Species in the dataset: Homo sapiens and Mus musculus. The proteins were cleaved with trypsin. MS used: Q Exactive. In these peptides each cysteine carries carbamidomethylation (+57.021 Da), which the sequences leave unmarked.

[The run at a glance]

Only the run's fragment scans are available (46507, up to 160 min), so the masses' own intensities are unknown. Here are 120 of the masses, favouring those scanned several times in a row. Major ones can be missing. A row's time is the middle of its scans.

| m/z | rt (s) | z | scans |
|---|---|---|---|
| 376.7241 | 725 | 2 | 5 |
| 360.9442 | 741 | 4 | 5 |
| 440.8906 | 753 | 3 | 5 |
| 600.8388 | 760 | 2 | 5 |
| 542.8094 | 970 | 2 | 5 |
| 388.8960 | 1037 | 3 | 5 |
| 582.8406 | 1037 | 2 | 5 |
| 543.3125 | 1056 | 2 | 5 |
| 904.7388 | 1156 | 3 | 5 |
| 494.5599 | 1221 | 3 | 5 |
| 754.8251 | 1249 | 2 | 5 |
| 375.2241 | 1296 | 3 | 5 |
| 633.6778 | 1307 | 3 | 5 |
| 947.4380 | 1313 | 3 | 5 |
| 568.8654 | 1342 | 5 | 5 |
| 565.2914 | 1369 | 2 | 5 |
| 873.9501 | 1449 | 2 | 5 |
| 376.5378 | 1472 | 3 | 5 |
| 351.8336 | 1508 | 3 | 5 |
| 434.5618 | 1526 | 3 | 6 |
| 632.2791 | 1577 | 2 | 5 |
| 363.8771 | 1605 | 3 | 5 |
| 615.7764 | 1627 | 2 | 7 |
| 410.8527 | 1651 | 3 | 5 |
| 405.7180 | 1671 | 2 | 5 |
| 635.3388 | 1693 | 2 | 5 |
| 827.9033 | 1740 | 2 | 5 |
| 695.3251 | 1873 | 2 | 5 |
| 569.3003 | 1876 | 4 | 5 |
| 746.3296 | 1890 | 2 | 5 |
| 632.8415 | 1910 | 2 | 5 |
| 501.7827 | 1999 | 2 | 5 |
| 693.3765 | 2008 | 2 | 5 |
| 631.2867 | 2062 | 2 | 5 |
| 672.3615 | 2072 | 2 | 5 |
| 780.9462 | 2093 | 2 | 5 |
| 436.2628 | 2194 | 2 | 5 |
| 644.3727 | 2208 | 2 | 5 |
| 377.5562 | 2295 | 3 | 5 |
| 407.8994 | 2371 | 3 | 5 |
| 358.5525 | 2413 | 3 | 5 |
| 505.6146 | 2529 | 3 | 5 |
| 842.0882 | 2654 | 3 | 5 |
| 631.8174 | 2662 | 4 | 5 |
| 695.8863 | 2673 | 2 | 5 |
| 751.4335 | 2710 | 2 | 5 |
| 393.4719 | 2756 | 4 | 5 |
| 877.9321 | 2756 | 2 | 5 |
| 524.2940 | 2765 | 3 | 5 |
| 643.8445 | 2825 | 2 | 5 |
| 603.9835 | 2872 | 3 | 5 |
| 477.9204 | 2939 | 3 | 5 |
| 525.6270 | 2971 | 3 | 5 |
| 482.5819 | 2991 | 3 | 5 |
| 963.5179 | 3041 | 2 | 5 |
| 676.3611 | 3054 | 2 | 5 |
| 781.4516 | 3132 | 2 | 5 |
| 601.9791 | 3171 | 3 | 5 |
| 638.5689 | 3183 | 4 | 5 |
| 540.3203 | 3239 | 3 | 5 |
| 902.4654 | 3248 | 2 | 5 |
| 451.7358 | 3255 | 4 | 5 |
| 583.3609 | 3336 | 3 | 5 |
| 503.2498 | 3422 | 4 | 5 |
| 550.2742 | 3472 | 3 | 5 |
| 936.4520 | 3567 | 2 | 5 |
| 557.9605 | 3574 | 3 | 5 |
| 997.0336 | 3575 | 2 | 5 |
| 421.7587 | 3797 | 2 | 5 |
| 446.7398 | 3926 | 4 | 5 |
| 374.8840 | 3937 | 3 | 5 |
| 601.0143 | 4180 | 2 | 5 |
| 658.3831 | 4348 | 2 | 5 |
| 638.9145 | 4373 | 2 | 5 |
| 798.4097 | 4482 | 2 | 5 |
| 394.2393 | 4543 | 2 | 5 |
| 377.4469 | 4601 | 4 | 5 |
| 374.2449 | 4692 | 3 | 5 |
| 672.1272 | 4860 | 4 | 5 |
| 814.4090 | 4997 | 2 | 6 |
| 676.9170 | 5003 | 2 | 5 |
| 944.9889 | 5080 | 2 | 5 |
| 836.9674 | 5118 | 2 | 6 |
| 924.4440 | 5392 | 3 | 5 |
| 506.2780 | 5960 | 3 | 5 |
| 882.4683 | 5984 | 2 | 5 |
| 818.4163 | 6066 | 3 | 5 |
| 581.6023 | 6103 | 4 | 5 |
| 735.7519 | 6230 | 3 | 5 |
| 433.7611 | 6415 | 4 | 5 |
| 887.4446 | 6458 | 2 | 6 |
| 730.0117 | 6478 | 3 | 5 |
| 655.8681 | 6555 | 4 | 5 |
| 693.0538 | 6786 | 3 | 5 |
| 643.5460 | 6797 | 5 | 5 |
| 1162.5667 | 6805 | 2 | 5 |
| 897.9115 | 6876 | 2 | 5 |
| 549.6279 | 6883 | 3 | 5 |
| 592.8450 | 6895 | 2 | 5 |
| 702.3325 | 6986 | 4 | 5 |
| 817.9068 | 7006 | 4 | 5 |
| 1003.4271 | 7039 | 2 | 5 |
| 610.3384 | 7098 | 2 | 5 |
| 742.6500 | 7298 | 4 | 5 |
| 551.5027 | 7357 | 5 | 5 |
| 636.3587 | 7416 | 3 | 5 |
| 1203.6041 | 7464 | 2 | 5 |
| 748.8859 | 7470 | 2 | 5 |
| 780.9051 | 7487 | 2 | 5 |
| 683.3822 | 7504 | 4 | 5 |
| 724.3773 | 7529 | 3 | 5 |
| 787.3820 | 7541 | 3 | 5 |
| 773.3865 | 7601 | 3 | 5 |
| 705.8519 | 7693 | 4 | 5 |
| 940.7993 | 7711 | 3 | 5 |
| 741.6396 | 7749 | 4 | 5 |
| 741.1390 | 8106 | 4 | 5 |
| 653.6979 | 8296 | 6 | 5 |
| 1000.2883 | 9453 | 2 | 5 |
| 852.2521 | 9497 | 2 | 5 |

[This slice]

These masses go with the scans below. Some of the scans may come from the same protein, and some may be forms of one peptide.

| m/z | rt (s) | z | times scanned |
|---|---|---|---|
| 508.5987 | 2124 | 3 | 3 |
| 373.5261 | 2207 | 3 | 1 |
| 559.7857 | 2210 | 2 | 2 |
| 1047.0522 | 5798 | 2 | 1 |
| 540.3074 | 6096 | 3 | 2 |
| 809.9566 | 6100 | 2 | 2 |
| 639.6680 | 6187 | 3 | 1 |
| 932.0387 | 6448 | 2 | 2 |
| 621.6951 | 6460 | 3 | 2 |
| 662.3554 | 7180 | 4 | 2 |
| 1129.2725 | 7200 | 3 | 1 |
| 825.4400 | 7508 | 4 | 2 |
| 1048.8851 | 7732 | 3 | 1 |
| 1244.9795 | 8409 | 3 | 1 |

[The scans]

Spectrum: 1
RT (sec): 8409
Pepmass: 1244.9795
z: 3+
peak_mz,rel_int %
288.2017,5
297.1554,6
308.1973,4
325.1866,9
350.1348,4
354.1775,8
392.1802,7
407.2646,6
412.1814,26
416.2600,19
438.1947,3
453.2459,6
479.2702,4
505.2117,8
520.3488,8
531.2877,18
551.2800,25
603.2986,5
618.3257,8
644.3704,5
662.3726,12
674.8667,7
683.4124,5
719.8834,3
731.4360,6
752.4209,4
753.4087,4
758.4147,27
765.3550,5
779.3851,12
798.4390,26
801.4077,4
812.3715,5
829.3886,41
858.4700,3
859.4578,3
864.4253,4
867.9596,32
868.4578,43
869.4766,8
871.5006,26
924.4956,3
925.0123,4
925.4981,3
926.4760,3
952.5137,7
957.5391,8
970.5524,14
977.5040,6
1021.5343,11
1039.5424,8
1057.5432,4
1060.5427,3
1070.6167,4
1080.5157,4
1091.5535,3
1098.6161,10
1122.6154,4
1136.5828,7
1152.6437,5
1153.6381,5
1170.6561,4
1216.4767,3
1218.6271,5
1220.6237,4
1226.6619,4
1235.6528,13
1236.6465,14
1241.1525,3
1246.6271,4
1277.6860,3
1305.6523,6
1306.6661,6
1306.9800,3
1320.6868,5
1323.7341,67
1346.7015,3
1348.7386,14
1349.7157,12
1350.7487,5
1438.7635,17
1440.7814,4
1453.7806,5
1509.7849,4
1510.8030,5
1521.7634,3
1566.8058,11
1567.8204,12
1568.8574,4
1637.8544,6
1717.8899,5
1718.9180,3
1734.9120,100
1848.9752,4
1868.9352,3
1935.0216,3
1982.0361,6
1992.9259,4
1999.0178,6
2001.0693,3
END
Fragment annotation: 288.2017 y2, 297.1554 internal PAGA, 308.1973 internal LPP, 325.1866 internal PNL, 350.1348 internal YDA, 354.1775 internal PQQ, 392.1802 internal LYD, 407.2646 internal PPLV, 412.1814 internal ADPQ, 416.2600 y3, 438.1947 internal PEPN, 453.2459 internal PQQV, 505.2117 b4, 520.3488 internal PPLVL, 531.2877 y4, 551.2800 internal PEPNL, 644.3704 y5, 662.3726 y11++, 683.4124 internal PPLVLY, 719.8834 y12++, 758.4147 y6, 812.3715 b7-NH3, 829.3886 b7, 859.4578 y16-NH3++, 867.9596 y16++, 868.4578 y16++ 13C, 871.5006 y7, 924.4956 y17++, 970.5524 y8, 1098.6161 y9, 1136.5828 b10, 1218.6271 b11-NH3, 1226.6619 y10, 1235.6528 b11, 1236.6465 b11 13C, 1323.7341 y11, 1346.7015 y25-H2O++, 1348.7386 b12, 1438.7635 y12, 1509.7849 y13, 1566.8058 y14, 1567.8204 y14 13C, 1637.8544 y15, 1717.8899 y16-NH3, 1718.9180 y32-H2O++, 1734.9120 y16, 1868.9352 b17-NH3, 1935.0216 y18, 1999.0178 b18
Proposed sequence: FMPEPNLPPLVLYDATSLPAGADPQQVINIDQIR
Probability correct: 0.99
Also possible: none close
From: Glutamyl-tRNA(Gln) amidotransferase subunit B, mitochondrial (GATB, O75879)

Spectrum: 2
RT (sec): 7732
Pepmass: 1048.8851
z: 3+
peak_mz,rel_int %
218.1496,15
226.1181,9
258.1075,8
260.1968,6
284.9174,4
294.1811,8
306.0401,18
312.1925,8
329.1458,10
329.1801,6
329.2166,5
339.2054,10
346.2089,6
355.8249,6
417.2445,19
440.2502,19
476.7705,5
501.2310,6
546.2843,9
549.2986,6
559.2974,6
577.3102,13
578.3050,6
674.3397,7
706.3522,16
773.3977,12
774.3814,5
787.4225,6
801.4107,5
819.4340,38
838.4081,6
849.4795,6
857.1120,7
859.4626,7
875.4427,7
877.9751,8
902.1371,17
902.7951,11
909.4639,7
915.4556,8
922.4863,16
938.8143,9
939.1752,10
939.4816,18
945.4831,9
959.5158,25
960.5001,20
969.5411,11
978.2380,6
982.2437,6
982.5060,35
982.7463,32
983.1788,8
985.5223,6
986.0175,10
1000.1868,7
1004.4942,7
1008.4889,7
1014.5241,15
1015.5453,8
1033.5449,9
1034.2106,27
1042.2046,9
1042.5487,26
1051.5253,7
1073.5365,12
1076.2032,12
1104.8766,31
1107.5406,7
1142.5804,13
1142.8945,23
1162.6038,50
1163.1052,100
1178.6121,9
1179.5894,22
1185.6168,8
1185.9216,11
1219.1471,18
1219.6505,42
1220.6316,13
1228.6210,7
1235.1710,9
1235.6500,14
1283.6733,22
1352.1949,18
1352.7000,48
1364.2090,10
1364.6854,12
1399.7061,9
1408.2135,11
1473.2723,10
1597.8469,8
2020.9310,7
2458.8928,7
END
Fragment annotation: 218.1496 y2, 294.1811 b3-H2O, 312.1925 b3, 329.1458 internal QEA, 329.1801 y3-NH3, 339.2054 internal PLQ, 346.2089 y3, 417.2445 y4, 440.2502 b4, 546.2843 y5, 559.2974 b5-H2O, 577.3102 b5, 578.3050 b10-H2O++, 674.3397 y6, 706.3522 b6, 773.3977 b13++, 787.4225 y7, 819.4340 b7, 985.5223 y18++, 986.0175 y18++ 13C, 1042.2046 precursor-H2O+++, 1042.5487 precursor-NH3+++, 1073.5365 b19++, 1162.6038 y21++, 1163.1052 y21++ 13C, 1178.6121 b21++, 1219.1471 y22++, 1219.6505 y22++ 13C, 1283.6733 y23++, 1352.1949 y24++, 1352.7000 y24++ 13C, 1597.8469 y15
Proposed sequence: TPLQHELPAWSERPPTFGTPLLQEAQAK via the M+2 peak
Probability correct: 0.99
Also possible: none close
From: 5'-nucleotidase domain-containing protein 3 (NT5DC3, Q86UY8)

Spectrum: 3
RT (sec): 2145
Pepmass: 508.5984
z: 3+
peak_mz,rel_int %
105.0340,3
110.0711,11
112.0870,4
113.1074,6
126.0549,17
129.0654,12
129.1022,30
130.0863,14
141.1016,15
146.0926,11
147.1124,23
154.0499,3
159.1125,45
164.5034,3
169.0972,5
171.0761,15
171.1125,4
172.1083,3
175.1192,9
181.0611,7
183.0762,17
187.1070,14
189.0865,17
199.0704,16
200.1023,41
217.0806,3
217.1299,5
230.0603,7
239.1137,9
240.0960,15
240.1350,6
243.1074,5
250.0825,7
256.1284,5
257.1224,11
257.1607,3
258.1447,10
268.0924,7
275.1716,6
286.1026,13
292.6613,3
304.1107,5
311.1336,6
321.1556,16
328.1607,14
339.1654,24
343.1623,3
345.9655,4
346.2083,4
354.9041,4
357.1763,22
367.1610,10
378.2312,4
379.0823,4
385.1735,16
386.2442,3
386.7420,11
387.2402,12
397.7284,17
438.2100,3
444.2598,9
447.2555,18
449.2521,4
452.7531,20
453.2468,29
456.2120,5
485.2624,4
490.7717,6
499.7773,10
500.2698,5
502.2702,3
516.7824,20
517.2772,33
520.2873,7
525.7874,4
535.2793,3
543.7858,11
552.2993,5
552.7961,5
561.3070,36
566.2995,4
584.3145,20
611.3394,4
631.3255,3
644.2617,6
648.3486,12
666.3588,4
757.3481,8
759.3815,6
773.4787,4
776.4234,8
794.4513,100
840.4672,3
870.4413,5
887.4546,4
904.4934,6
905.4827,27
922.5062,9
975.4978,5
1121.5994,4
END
Fragment annotation: 110.0711 H immonium, 129.1022 y1-H2O, 130.0863 y1-NH3, 147.1124 y1, 159.1125 internal SV-CO, 169.0972 internal SV-H2O, 171.1125 internal VA, 172.1083 internal AQ-CO, 187.1070 internal SV, 189.0865 a2, 199.0704 b2-H2O, 200.1023 internal AQ, 217.0806 b2, 239.1137 internal HT, 257.1224 internal QQ, 257.1607 y2-H2O, 258.1447 y2-NH3, 275.1716 y2, 286.1026 b3-H2O, 292.6613 y5++, 304.1107 b3, 328.1607 internal AQQ, 346.2083 y3, 385.1735 b4-H2O, 397.7284 y7++, 438.2100 internal HTAQ, 447.2555 y4, 449.2521 internal PLHT, 452.7531 y8-H2O++, 453.2468 y8-NH3++, 456.2120 b5-H2O, 516.7824 y9-H2O++, 517.2772 y9-NH3++, 520.2873 internal PLHTA, 525.7874 y9++, 552.2993 y10-H2O++, 552.7961 y10-NH3++, 561.3070 y10++, 566.2995 y5-H2O, 584.3145 y5, 648.3486 internal PLHTAQ, 794.4513 y7, 904.4934 y8-H2O, 905.4827 y8-NH3, 922.5062 y8, 1121.5994 y10
Proposed sequence: ESSVAQQPLHTAQK
Probability correct: 0.99
Also possible: none close
From: Glutamyl-tRNA(Gln) amidotransferase subunit B, mitochondrial (GATB, O75879)

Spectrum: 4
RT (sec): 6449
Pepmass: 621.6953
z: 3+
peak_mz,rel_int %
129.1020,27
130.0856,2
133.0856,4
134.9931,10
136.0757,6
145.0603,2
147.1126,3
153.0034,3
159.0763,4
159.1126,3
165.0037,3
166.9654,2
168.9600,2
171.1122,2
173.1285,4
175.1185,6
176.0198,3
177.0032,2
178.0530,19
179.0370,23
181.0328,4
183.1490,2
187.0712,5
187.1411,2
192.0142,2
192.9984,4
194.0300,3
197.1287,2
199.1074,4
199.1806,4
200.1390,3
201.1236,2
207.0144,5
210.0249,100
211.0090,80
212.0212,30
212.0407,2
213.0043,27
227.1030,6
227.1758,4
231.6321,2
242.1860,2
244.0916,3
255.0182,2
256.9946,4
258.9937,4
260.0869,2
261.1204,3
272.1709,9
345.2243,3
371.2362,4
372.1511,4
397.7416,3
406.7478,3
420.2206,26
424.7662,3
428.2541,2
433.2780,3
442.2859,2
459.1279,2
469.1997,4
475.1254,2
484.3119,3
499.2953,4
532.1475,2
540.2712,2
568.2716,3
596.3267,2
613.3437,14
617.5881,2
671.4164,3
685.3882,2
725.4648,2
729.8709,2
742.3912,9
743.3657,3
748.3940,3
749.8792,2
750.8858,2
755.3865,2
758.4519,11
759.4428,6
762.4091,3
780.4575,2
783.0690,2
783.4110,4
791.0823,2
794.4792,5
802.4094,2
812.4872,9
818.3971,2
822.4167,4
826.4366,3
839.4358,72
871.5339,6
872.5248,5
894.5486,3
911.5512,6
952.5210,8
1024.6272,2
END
Fragment annotation: 175.1185 y1, 199.1806 a2, 227.1758 b2, 272.1709 y2, 371.2362 y3, 372.1511 internal ENQ, 397.7416 b7-H2O++, 406.7478 b7++, 420.2206 y7++, 469.1997 internal PENQ, 484.3119 b4, 499.2953 y4, 568.2716 internal PENQV, 613.3437 y5, 725.4648 b6, 742.3912 y6, 794.4792 b7-H2O, 812.4872 b7, 822.4167 y7-NH3, 839.4358 y7, 911.5512 b8, 952.5210 y8, 1024.6272 b9
Proposed sequence: LLKEIQSVLPENQVPR
Probability correct: 0.99
Also possible: none close
From: 1,25-dihydroxyvitamin D(3) 24-hydroxylase, mitochondrial (CYP24A1, Q07973)

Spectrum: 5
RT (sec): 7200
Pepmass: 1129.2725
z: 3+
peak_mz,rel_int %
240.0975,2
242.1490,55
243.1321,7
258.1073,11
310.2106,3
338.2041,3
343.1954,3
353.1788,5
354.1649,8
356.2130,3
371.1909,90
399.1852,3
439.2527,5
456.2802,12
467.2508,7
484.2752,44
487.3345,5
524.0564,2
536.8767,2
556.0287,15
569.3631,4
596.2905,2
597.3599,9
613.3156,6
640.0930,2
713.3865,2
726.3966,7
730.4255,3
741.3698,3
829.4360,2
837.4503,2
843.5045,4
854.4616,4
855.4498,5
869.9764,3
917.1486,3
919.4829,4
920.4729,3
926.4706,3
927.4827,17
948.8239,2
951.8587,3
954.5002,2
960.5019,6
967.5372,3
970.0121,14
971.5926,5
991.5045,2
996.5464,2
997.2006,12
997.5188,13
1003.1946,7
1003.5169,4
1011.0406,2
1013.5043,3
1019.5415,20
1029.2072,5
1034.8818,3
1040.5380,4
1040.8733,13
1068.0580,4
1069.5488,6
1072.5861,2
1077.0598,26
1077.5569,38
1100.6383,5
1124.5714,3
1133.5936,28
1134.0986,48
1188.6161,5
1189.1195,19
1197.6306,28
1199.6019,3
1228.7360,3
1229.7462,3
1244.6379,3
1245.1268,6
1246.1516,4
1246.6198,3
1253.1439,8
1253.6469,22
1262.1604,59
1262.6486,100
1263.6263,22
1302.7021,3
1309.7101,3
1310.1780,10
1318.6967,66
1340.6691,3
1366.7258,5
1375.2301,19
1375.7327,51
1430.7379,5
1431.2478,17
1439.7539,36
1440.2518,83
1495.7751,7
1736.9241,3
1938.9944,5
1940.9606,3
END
Fragment annotation: no ion series assigned
Proposed sequence: no reliable match

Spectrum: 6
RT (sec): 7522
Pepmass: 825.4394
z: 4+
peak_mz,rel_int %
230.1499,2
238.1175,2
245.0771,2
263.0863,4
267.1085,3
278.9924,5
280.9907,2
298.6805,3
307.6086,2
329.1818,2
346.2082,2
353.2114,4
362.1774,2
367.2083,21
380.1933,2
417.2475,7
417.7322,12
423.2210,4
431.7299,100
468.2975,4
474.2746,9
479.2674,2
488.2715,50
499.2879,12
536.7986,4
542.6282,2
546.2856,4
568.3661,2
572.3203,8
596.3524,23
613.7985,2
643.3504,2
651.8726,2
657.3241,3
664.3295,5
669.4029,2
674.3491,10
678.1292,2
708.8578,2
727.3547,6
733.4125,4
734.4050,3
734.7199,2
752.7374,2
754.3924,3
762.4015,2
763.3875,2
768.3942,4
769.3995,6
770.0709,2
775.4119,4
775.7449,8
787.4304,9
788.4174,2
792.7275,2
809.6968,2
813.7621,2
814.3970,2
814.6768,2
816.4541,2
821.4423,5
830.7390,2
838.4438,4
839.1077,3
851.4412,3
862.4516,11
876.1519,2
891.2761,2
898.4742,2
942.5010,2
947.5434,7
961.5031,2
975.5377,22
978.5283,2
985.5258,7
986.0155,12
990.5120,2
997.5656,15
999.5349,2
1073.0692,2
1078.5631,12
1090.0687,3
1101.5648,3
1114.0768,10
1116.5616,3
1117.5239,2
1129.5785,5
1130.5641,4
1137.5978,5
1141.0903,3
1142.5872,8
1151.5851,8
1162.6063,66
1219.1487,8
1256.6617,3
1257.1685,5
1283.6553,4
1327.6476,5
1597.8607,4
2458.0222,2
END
Fragment annotation: 267.1085 internal HE, 298.6805 b5++, 329.1818 y3-NH3, 346.2082 y3, 367.2083 b6++, 380.1933 internal HEL, 417.2475 y4, 423.2210 b7-NH3++, 431.7299 b7++, 468.2975 b4, 479.2674 b8-H2O++, 488.2715 b8++, 499.2879 y9++, 536.7986 b9++, 546.2856 y5, 572.3203 b10++, 596.3524 b5, 643.3504 y12-NH3++, 657.3241 y6-NH3, 674.3491 y6, 727.3547 internal PAWSER, 733.4125 b6, 775.4119 y21+++, 775.7449 y21+++ 13C, 787.4304 y7, 851.4412 b14++, 862.4516 b7, 947.5434 a8, 961.5031 b25+++, 975.5377 b8, 985.5258 y18++, 990.5120 b17-NH3++, 997.5656 y9, 1078.5631 y19++, 1114.0768 y20++, 1142.5872 b20-H2O++, 1151.5851 b20++, 1162.6063 y21++, 1219.1487 y22++, 1256.6617 b22++, 1257.1685 b22++ 13C, 1283.6553 y23++, 1597.8607 y15
Proposed sequence: RTPLQHELPAWSERPPTFGTPLLQEAQAK
Probability correct: 0.99
Also possible: none close
From: 5'-nucleotidase domain-containing protein 3 (NT5DC3, Q86UY8)

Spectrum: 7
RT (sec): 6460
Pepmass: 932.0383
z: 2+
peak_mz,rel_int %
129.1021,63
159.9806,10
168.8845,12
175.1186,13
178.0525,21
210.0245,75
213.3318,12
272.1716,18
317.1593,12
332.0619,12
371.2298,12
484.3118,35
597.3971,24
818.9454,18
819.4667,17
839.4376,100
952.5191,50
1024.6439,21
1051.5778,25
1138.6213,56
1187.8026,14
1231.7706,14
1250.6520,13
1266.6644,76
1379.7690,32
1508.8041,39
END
Same neutral mass as scan 4, in a different charge state and at about the same time. Shared peaks include that scan's b4, b9, y1, y2, y7 and y8.
Fragment annotation: 175.1186 y1, 272.1716 y2, 371.2298 internal LKE, 484.3118 b4, 597.3971 b5, 818.9454 y14++, 839.4376 y7, 952.5191 y8, 1024.6439 b9, 1051.5778 y9, 1138.6213 y10, 1266.6644 y11, 1379.7690 y12, 1508.8041 y13
Proposed sequence: LLKEIQSVLPENQVPR
Probability correct: 0.99
Also possible: none close
From: 1,25-dihydroxyvitamin D(3) 24-hydroxylase, mitochondrial (CYP24A1, Q07973)

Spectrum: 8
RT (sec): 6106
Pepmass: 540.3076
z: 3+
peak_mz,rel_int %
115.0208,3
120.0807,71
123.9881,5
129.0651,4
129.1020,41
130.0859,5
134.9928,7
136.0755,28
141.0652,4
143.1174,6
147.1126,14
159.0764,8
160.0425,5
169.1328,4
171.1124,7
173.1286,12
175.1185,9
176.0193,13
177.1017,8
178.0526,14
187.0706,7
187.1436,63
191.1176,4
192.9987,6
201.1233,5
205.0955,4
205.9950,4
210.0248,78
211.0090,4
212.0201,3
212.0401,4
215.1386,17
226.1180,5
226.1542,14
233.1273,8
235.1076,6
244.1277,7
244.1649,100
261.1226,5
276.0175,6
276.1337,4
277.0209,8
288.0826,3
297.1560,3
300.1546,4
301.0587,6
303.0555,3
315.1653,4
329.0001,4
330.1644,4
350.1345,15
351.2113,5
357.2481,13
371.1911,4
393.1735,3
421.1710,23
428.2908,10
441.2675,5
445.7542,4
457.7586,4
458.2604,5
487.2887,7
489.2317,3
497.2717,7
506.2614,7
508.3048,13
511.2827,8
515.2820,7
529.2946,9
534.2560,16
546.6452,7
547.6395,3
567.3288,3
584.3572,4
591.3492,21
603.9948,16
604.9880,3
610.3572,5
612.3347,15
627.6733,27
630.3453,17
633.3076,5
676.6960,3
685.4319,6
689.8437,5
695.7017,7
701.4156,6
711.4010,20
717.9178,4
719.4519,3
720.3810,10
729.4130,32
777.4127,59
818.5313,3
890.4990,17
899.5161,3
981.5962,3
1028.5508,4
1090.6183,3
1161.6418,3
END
Fragment annotation: 129.1020 y1-H2O, 130.0859 y1-NH3, 136.0755 Y immonium, 143.1174 internal LG-CO, 147.1126 y1, 159.0764 internal GE-CO, 171.1124 internal LG, 173.1286 internal TV-CO, 187.0706 internal GE, 187.1436 a2, 201.1233 internal TV, 215.1386 b2, 226.1542 y2-H2O, 235.1076 internal YA, 244.1277 internal DK, 244.1649 y2, 300.1546 internal LGE, 315.1653 internal DKA, 330.1644 b3, 350.1345 internal GEY, 357.2481 y3, 421.1710 internal GEYA, 428.2908 y4, 445.7542 y8++, 458.2604 b4, 511.2827 b5-H2O, 529.2946 b5, 591.3492 y5, 612.3347 b6-H2O, 630.3453 b6, 701.4156 a7, 711.4010 b7-H2O, 720.3810 y6, 729.4130 b7, 777.4127 y7, 890.4990 y8, 899.5161 b9, 1028.5508 b10, 1090.6183 y10, 1161.6418 y11
Proposed sequence: TLDKATVLGEYALPK
Probability correct: 0.99
Also possible: none close
From: 1,25-dihydroxyvitamin D(3) 24-hydroxylase, mitochondrial (CYP24A1, Q07973)

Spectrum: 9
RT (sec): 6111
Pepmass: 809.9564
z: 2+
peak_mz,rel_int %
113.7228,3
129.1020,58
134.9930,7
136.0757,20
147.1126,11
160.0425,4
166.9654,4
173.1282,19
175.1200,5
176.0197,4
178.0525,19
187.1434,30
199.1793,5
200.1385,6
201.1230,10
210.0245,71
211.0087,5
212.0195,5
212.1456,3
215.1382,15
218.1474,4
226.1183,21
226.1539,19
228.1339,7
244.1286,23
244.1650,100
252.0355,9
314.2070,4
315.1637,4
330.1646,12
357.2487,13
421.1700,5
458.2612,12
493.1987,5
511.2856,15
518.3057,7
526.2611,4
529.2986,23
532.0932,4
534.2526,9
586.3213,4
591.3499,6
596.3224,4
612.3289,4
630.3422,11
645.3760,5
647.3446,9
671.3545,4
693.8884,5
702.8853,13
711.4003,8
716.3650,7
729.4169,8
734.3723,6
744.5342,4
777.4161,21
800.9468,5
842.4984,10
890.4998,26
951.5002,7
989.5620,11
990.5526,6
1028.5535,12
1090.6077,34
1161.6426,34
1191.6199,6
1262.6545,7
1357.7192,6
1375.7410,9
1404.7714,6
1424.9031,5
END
The same neutral mass as scan 8, at another charge and at about the same time. The peaks in common include scan 8's y1, y2, y3, y5, y7, y8, y10 and y11.
Fragment annotation: 129.1020 y1-H2O, 136.0757 Y immonium, 147.1126 y1, 173.1282 internal TV-CO, 187.1434 a2, 200.1385 internal KA, 201.1230 internal TV, 215.1382 b2, 226.1539 y2-H2O, 244.1286 internal DK, 244.1650 y2, 314.2070 internal TVL, 315.1637 internal DKA, 330.1646 b3, 357.2487 y3, 421.1700 internal GEYA, 458.2612 b4, 511.2856 b5-H2O, 529.2986 b5, 591.3499 y5, 596.3224 b11++, 612.3289 b6-H2O, 630.3422 b6, 645.3760 y12++, 693.8884 y13-H2O++, 702.8853 y13++, 711.4003 b7-H2O, 729.4169 b7, 777.4161 y7, 800.9468 precursor-H2O++, 842.4984 b8, 890.4998 y8, 989.5620 y9, 1028.5535 b10, 1090.6077 y10, 1161.6426 y11, 1191.6199 b11, 1262.6545 b12, 1357.7192 b13-H2O, 1375.7410 b13, 1404.7714 y13
Proposed sequence: TLDKATVLGEYALPK
Probability correct: 0.99
Also possible: none close
From: 1,25-dihydroxyvitamin D(3) 24-hydroxylase, mitochondrial (CYP24A1, Q07973)

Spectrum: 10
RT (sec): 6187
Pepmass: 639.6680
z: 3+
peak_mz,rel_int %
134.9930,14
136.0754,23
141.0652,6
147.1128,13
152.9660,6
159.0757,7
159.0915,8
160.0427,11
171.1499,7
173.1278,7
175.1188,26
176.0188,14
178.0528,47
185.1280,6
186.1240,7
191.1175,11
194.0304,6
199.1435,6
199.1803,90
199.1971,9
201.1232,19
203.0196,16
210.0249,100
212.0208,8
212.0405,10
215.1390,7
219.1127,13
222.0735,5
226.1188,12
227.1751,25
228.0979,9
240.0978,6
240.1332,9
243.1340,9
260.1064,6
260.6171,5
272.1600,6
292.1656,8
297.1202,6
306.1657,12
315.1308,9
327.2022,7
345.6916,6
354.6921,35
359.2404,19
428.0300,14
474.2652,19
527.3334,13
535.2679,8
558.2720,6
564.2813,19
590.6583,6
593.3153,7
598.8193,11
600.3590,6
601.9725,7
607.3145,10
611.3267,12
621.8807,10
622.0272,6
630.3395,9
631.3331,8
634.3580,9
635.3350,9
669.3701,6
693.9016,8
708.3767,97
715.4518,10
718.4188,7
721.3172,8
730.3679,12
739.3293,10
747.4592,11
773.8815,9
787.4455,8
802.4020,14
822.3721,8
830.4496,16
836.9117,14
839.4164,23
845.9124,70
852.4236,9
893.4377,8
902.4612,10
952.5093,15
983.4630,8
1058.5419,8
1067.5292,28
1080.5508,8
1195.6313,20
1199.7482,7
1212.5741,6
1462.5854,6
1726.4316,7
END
Fragment annotation: 136.0754 Y immonium, 141.0652 internal GT-H2O, 159.0757 internal GT, 173.1278 internal LS-CO, 175.1188 y1, 185.1280 internal LA, 199.1803 a2, 201.1232 internal LS, 227.1751 b2, 292.1656 internal YK, 306.1657 y5++, 345.6916 y6-H2O++, 354.6921 y6++, 359.2404 y3, 474.2652 y4, 535.2679 y14+++, 564.2813 y15+++, 593.3153 y5-H2O, 601.9725 y16+++, 611.3267 y5, 708.3767 y6, 773.8815 y13++, 802.4020 y14++, 836.9117 y15-H2O++, 839.4164 y7, 845.9124 y15++, 893.4377 y16-H2O++, 902.4612 y16++, 952.5093 y8, 1067.5292 y9, 1195.6313 y10
Proposed sequence: LLSGTSYKDLMPHDLAR
Probability correct: 0.99
Also possible: none close
From: Trifunctional enzyme subunit beta, mitochondrial (HADHB, P55084)

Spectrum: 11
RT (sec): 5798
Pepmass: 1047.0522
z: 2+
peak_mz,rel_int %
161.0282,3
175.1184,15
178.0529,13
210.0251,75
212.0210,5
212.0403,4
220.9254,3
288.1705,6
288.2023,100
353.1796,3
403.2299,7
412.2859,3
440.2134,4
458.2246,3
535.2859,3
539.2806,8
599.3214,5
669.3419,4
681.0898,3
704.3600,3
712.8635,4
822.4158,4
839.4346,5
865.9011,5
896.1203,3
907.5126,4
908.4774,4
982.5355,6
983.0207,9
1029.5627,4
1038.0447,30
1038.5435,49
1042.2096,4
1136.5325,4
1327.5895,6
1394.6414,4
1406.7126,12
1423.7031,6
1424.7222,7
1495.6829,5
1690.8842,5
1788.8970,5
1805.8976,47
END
Fragment annotation: 175.1184 y1, 288.2023 y2, 353.1796 b3-H2O, 403.2299 y3, 440.2134 b4-H2O, 458.2246 b4, 539.2806 b5-H2O, 599.3214 y10++, 839.4346 y7-NH3, 982.5355 y17++, 1038.0447 precursor-H2O++, 1038.5435 precursor-NH3++, 1406.7126 y12-NH3, 1423.7031 y12, 1690.8842 b15, 1788.8970 b16-NH3, 1805.8976 b16
Proposed sequence: EIQSVLPENQVPRAEDLR
Probability correct: 0.90
Also possible: none close
From: 1,25-dihydroxyvitamin D(3) 24-hydroxylase, mitochondrial (CYP24A1, Q07973)

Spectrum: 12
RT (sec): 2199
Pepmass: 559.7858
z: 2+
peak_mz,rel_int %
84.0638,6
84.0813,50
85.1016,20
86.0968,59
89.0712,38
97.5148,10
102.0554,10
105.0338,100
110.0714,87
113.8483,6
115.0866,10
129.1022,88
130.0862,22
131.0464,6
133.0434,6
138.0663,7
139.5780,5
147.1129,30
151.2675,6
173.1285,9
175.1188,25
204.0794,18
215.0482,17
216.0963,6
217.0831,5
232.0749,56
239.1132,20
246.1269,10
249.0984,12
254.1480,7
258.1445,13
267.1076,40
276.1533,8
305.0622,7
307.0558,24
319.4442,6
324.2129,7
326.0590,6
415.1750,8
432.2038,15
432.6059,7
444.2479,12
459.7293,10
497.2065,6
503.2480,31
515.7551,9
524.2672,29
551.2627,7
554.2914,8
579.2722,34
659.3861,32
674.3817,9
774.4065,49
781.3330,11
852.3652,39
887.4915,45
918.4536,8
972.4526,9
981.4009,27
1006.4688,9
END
Fragment annotation: 84.0813 K-NH3 immonium, 86.0968 L/I immonium, 102.0554 E immonium, 129.1022 y1-H2O, 130.0862 y1-NH3, 133.0434 C(cam) immonium, 147.1129 y1, 204.0794 a2, 232.0749 b2, 258.1445 y2-H2O, 276.1533 y2, 444.2479 y7++, 515.7551 y8-NH3++, 524.2672 y8++, 551.2627 precursor-NH3++, 659.3861 y5, 774.4065 y6, 887.4915 y7, 972.4526 b8
Proposed sequence: ACIDNRLEK
Probability correct: 0.99
Also possible: none close
From: 1,25-dihydroxyvitamin D(3) 24-hydroxylase, mitochondrial (CYP24A1, Q07973)

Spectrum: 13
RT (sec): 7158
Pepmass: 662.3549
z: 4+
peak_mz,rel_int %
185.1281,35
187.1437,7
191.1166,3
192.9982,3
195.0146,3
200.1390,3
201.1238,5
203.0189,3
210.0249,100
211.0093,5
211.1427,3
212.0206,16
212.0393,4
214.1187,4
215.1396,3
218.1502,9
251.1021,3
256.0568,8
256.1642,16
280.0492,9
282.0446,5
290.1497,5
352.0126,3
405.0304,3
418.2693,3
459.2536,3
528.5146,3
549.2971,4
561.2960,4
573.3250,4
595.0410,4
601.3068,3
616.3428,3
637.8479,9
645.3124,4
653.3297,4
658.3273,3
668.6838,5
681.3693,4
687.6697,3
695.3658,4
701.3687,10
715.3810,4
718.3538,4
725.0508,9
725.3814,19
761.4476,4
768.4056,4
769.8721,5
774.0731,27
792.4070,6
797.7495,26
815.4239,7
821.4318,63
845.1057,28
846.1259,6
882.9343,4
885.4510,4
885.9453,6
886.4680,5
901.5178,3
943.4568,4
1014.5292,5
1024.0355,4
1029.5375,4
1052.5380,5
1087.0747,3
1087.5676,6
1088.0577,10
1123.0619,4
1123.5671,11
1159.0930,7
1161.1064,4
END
Fragment annotation: 185.1281 b2, 200.1390 y2-H2O, 201.1238 y2-NH3, 214.1187 internal AAA, 218.1502 y2, 256.1642 b3, 290.1497 internal AAF, 418.2693 y4, 573.3250 y10++, 637.8479 y11++, 695.3658 y12++, 701.3687 y18+++, 725.0508 y19+++, 725.3814 y19+++ 13C, 774.0731 y20+++, 797.7495 y21+++, 821.4318 y22+++, 845.1057 y23+++, 1087.0747 y19++, 1087.5676 y19++ 13C
Proposed sequence: LAAAFAVSRLEQDEYALRSHSLAK
Probability correct: 0.90
Also possible: none close
From: Trifunctional enzyme subunit beta, mitochondrial (HADHB, P55084)

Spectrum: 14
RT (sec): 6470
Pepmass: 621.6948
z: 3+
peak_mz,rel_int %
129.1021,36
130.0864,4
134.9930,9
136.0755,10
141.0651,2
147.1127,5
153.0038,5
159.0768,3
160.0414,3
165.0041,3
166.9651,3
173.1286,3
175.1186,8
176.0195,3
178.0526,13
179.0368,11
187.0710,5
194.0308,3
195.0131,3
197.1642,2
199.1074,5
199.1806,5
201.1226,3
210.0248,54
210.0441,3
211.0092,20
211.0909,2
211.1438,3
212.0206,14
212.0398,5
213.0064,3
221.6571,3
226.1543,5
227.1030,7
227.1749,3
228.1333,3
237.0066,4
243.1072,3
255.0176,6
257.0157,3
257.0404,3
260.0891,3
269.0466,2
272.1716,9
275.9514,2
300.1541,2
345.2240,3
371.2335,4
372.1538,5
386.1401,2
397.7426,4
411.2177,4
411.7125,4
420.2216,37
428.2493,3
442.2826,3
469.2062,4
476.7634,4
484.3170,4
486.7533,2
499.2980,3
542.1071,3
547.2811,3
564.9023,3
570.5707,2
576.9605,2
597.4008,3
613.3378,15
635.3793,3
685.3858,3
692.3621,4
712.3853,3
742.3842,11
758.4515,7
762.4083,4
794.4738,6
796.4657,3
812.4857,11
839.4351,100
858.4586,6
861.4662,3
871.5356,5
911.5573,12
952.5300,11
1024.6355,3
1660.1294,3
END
Same neutral mass as scan 7, in a different charge state and at about the same time. Shared peaks include scan 7's b4, b5, b9, y1, y2 and y7.
Fragment annotation: 175.1186 y1, 199.1074 internal PE-CO, 199.1806 a2, 211.1438 internal LP, 227.1030 internal PE, 227.1749 b2, 228.1333 internal QV, 243.1072 internal NQ, 272.1716 y2, 372.1538 internal ENQ, 397.7426 b7-H2O++, 411.2177 y7-H2O++, 411.7125 y7-NH3++, 420.2216 y7++, 428.2493 internal IQSV, 469.2062 internal PENQ, 476.7634 y8++, 484.3170 b4, 499.2980 y4, 597.4008 b5, 613.3378 y5, 742.3842 y6, 794.4738 b7-H2O, 812.4857 b7, 839.4351 y7, 911.5573 b8, 1024.6355 b9
Proposed sequence: LLKEIQSVLPENQVPR
Probability correct: 0.99
Also possible: none close
From: 1,25-dihydroxyvitamin D(3) 24-hydroxylase, mitochondrial (CYP24A1, Q07973)

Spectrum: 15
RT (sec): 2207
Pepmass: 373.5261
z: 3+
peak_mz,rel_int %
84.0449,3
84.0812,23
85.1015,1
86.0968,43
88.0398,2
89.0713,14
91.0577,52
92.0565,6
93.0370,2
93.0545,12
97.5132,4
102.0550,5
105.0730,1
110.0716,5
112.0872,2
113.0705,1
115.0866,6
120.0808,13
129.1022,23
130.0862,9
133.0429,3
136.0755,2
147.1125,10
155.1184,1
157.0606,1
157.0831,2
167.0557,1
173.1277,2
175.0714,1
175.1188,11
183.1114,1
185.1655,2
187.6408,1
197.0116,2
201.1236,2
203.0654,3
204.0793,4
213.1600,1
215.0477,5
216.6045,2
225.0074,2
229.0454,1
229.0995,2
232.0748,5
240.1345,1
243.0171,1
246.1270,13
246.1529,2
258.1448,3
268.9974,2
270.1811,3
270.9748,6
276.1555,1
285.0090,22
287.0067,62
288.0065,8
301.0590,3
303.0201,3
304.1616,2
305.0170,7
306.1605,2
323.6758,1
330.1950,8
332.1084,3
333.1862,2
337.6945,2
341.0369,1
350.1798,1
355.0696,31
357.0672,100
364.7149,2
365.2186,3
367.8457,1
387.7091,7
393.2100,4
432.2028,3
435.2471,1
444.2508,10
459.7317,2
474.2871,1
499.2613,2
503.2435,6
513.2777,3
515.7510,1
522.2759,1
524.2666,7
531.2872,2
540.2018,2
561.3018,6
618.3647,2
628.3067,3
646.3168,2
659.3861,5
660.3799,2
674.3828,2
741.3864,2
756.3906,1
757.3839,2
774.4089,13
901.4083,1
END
The same neutral mass as scan 12, in a different charge state and at about the same time. Shared peaks include scan 12's b2, y1, y2, y5, y6, y7++ and y8++.
Fragment annotation: 84.0449 E-H2O immonium, 84.0812 K-NH3 immonium, 86.0968 L/I immonium, 88.0398 D immonium, 102.0550 E immonium, 112.0872 R-NH3 immonium, 129.1022 y1-H2O, 130.0862 y1-NH3, 133.0429 C(cam) immonium, 147.1125 y1, 204.0793 a2, 232.0748 b2, 258.1448 y2-H2O, 276.1555 y2, 330.1950 y5++, 367.8457 precursor-NH3+++, 387.7091 y6++, 435.2471 y7-H2O++, 444.2508 y7++, 515.7510 y8-NH3++, 524.2666 y8++, 659.3861 y5, 757.3839 y6-NH3, 774.4089 y6
Proposed sequence: ACIDNRLEK
Probability correct: 0.99
Also possible: none close
From: 1,25-dihydroxyvitamin D(3) 24-hydroxylase, mitochondrial (CYP24A1, Q07973)

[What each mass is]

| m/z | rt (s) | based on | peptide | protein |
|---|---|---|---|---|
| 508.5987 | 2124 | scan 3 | ESSVAQQPLHTAQK | GATB |
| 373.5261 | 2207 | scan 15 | ACIDNRLEK | CYP24A1 |
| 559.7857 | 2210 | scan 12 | ACIDNRLEK | CYP24A1 |
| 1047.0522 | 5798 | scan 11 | EIQSVLPENQVPRAEDLR | CYP24A1 |
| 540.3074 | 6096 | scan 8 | TLDKATVLGEYALPK | CYP24A1 |
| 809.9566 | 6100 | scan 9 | TLDKATVLGEYALPK | CYP24A1 |
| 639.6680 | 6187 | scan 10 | LLSGTSYKDLMPHDLAR | HADHB |
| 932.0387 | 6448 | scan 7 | LLKEIQSVLPENQVPR | CYP24A1 |
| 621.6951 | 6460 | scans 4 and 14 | LLKEIQSVLPENQVPR | CYP24A1 |
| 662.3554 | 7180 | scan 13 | LAAAFAVSRLEQDEYALRSHSLAK | HADHB |
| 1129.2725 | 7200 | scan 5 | unlabelled | - |
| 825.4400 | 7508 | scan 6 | RTPLQHELPAWSERPPTFGTPLLQEAQAK | NT5DC3 |
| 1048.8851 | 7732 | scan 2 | TPLQHELPAWSERPPTFGTPLLQEAQAK via the M+2 peak | NT5DC3 |
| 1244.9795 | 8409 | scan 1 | FMPEPNLPPLVLYDATSLPAGADPQQVINIDQIR | GATB |

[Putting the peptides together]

- Scans 1 and 3: 2 peptides of Glutamyl-tRNA(Gln) amidotransferase subunit B, mitochondrial (GATB, O75879). These scans cover residues 42-55 and 337-370 of its 557 residues.
- Scans 2 and 6: 2 peptides of 5'-nucleotidase domain-containing protein 3 (NT5DC3, Q86UY8). These scans cover residues 520-548 of its 548 residues.
- Scans 4, 7, 8, 9, 11, 12, 14 and 15: 4 peptides of 1,25-dihydroxyvitamin D(3) 24-hydroxylase, mitochondrial (CYP24A1, Q07973). These scans cover residues 284-292, 352-372 and 397-411 of its 514 residues.
- Scans 10 and 13: 2 peptides of Trifunctional enzyme subunit beta, mitochondrial (HADHB, P55084). These scans cover residues 65-81 and 230-253 of its 474 residues.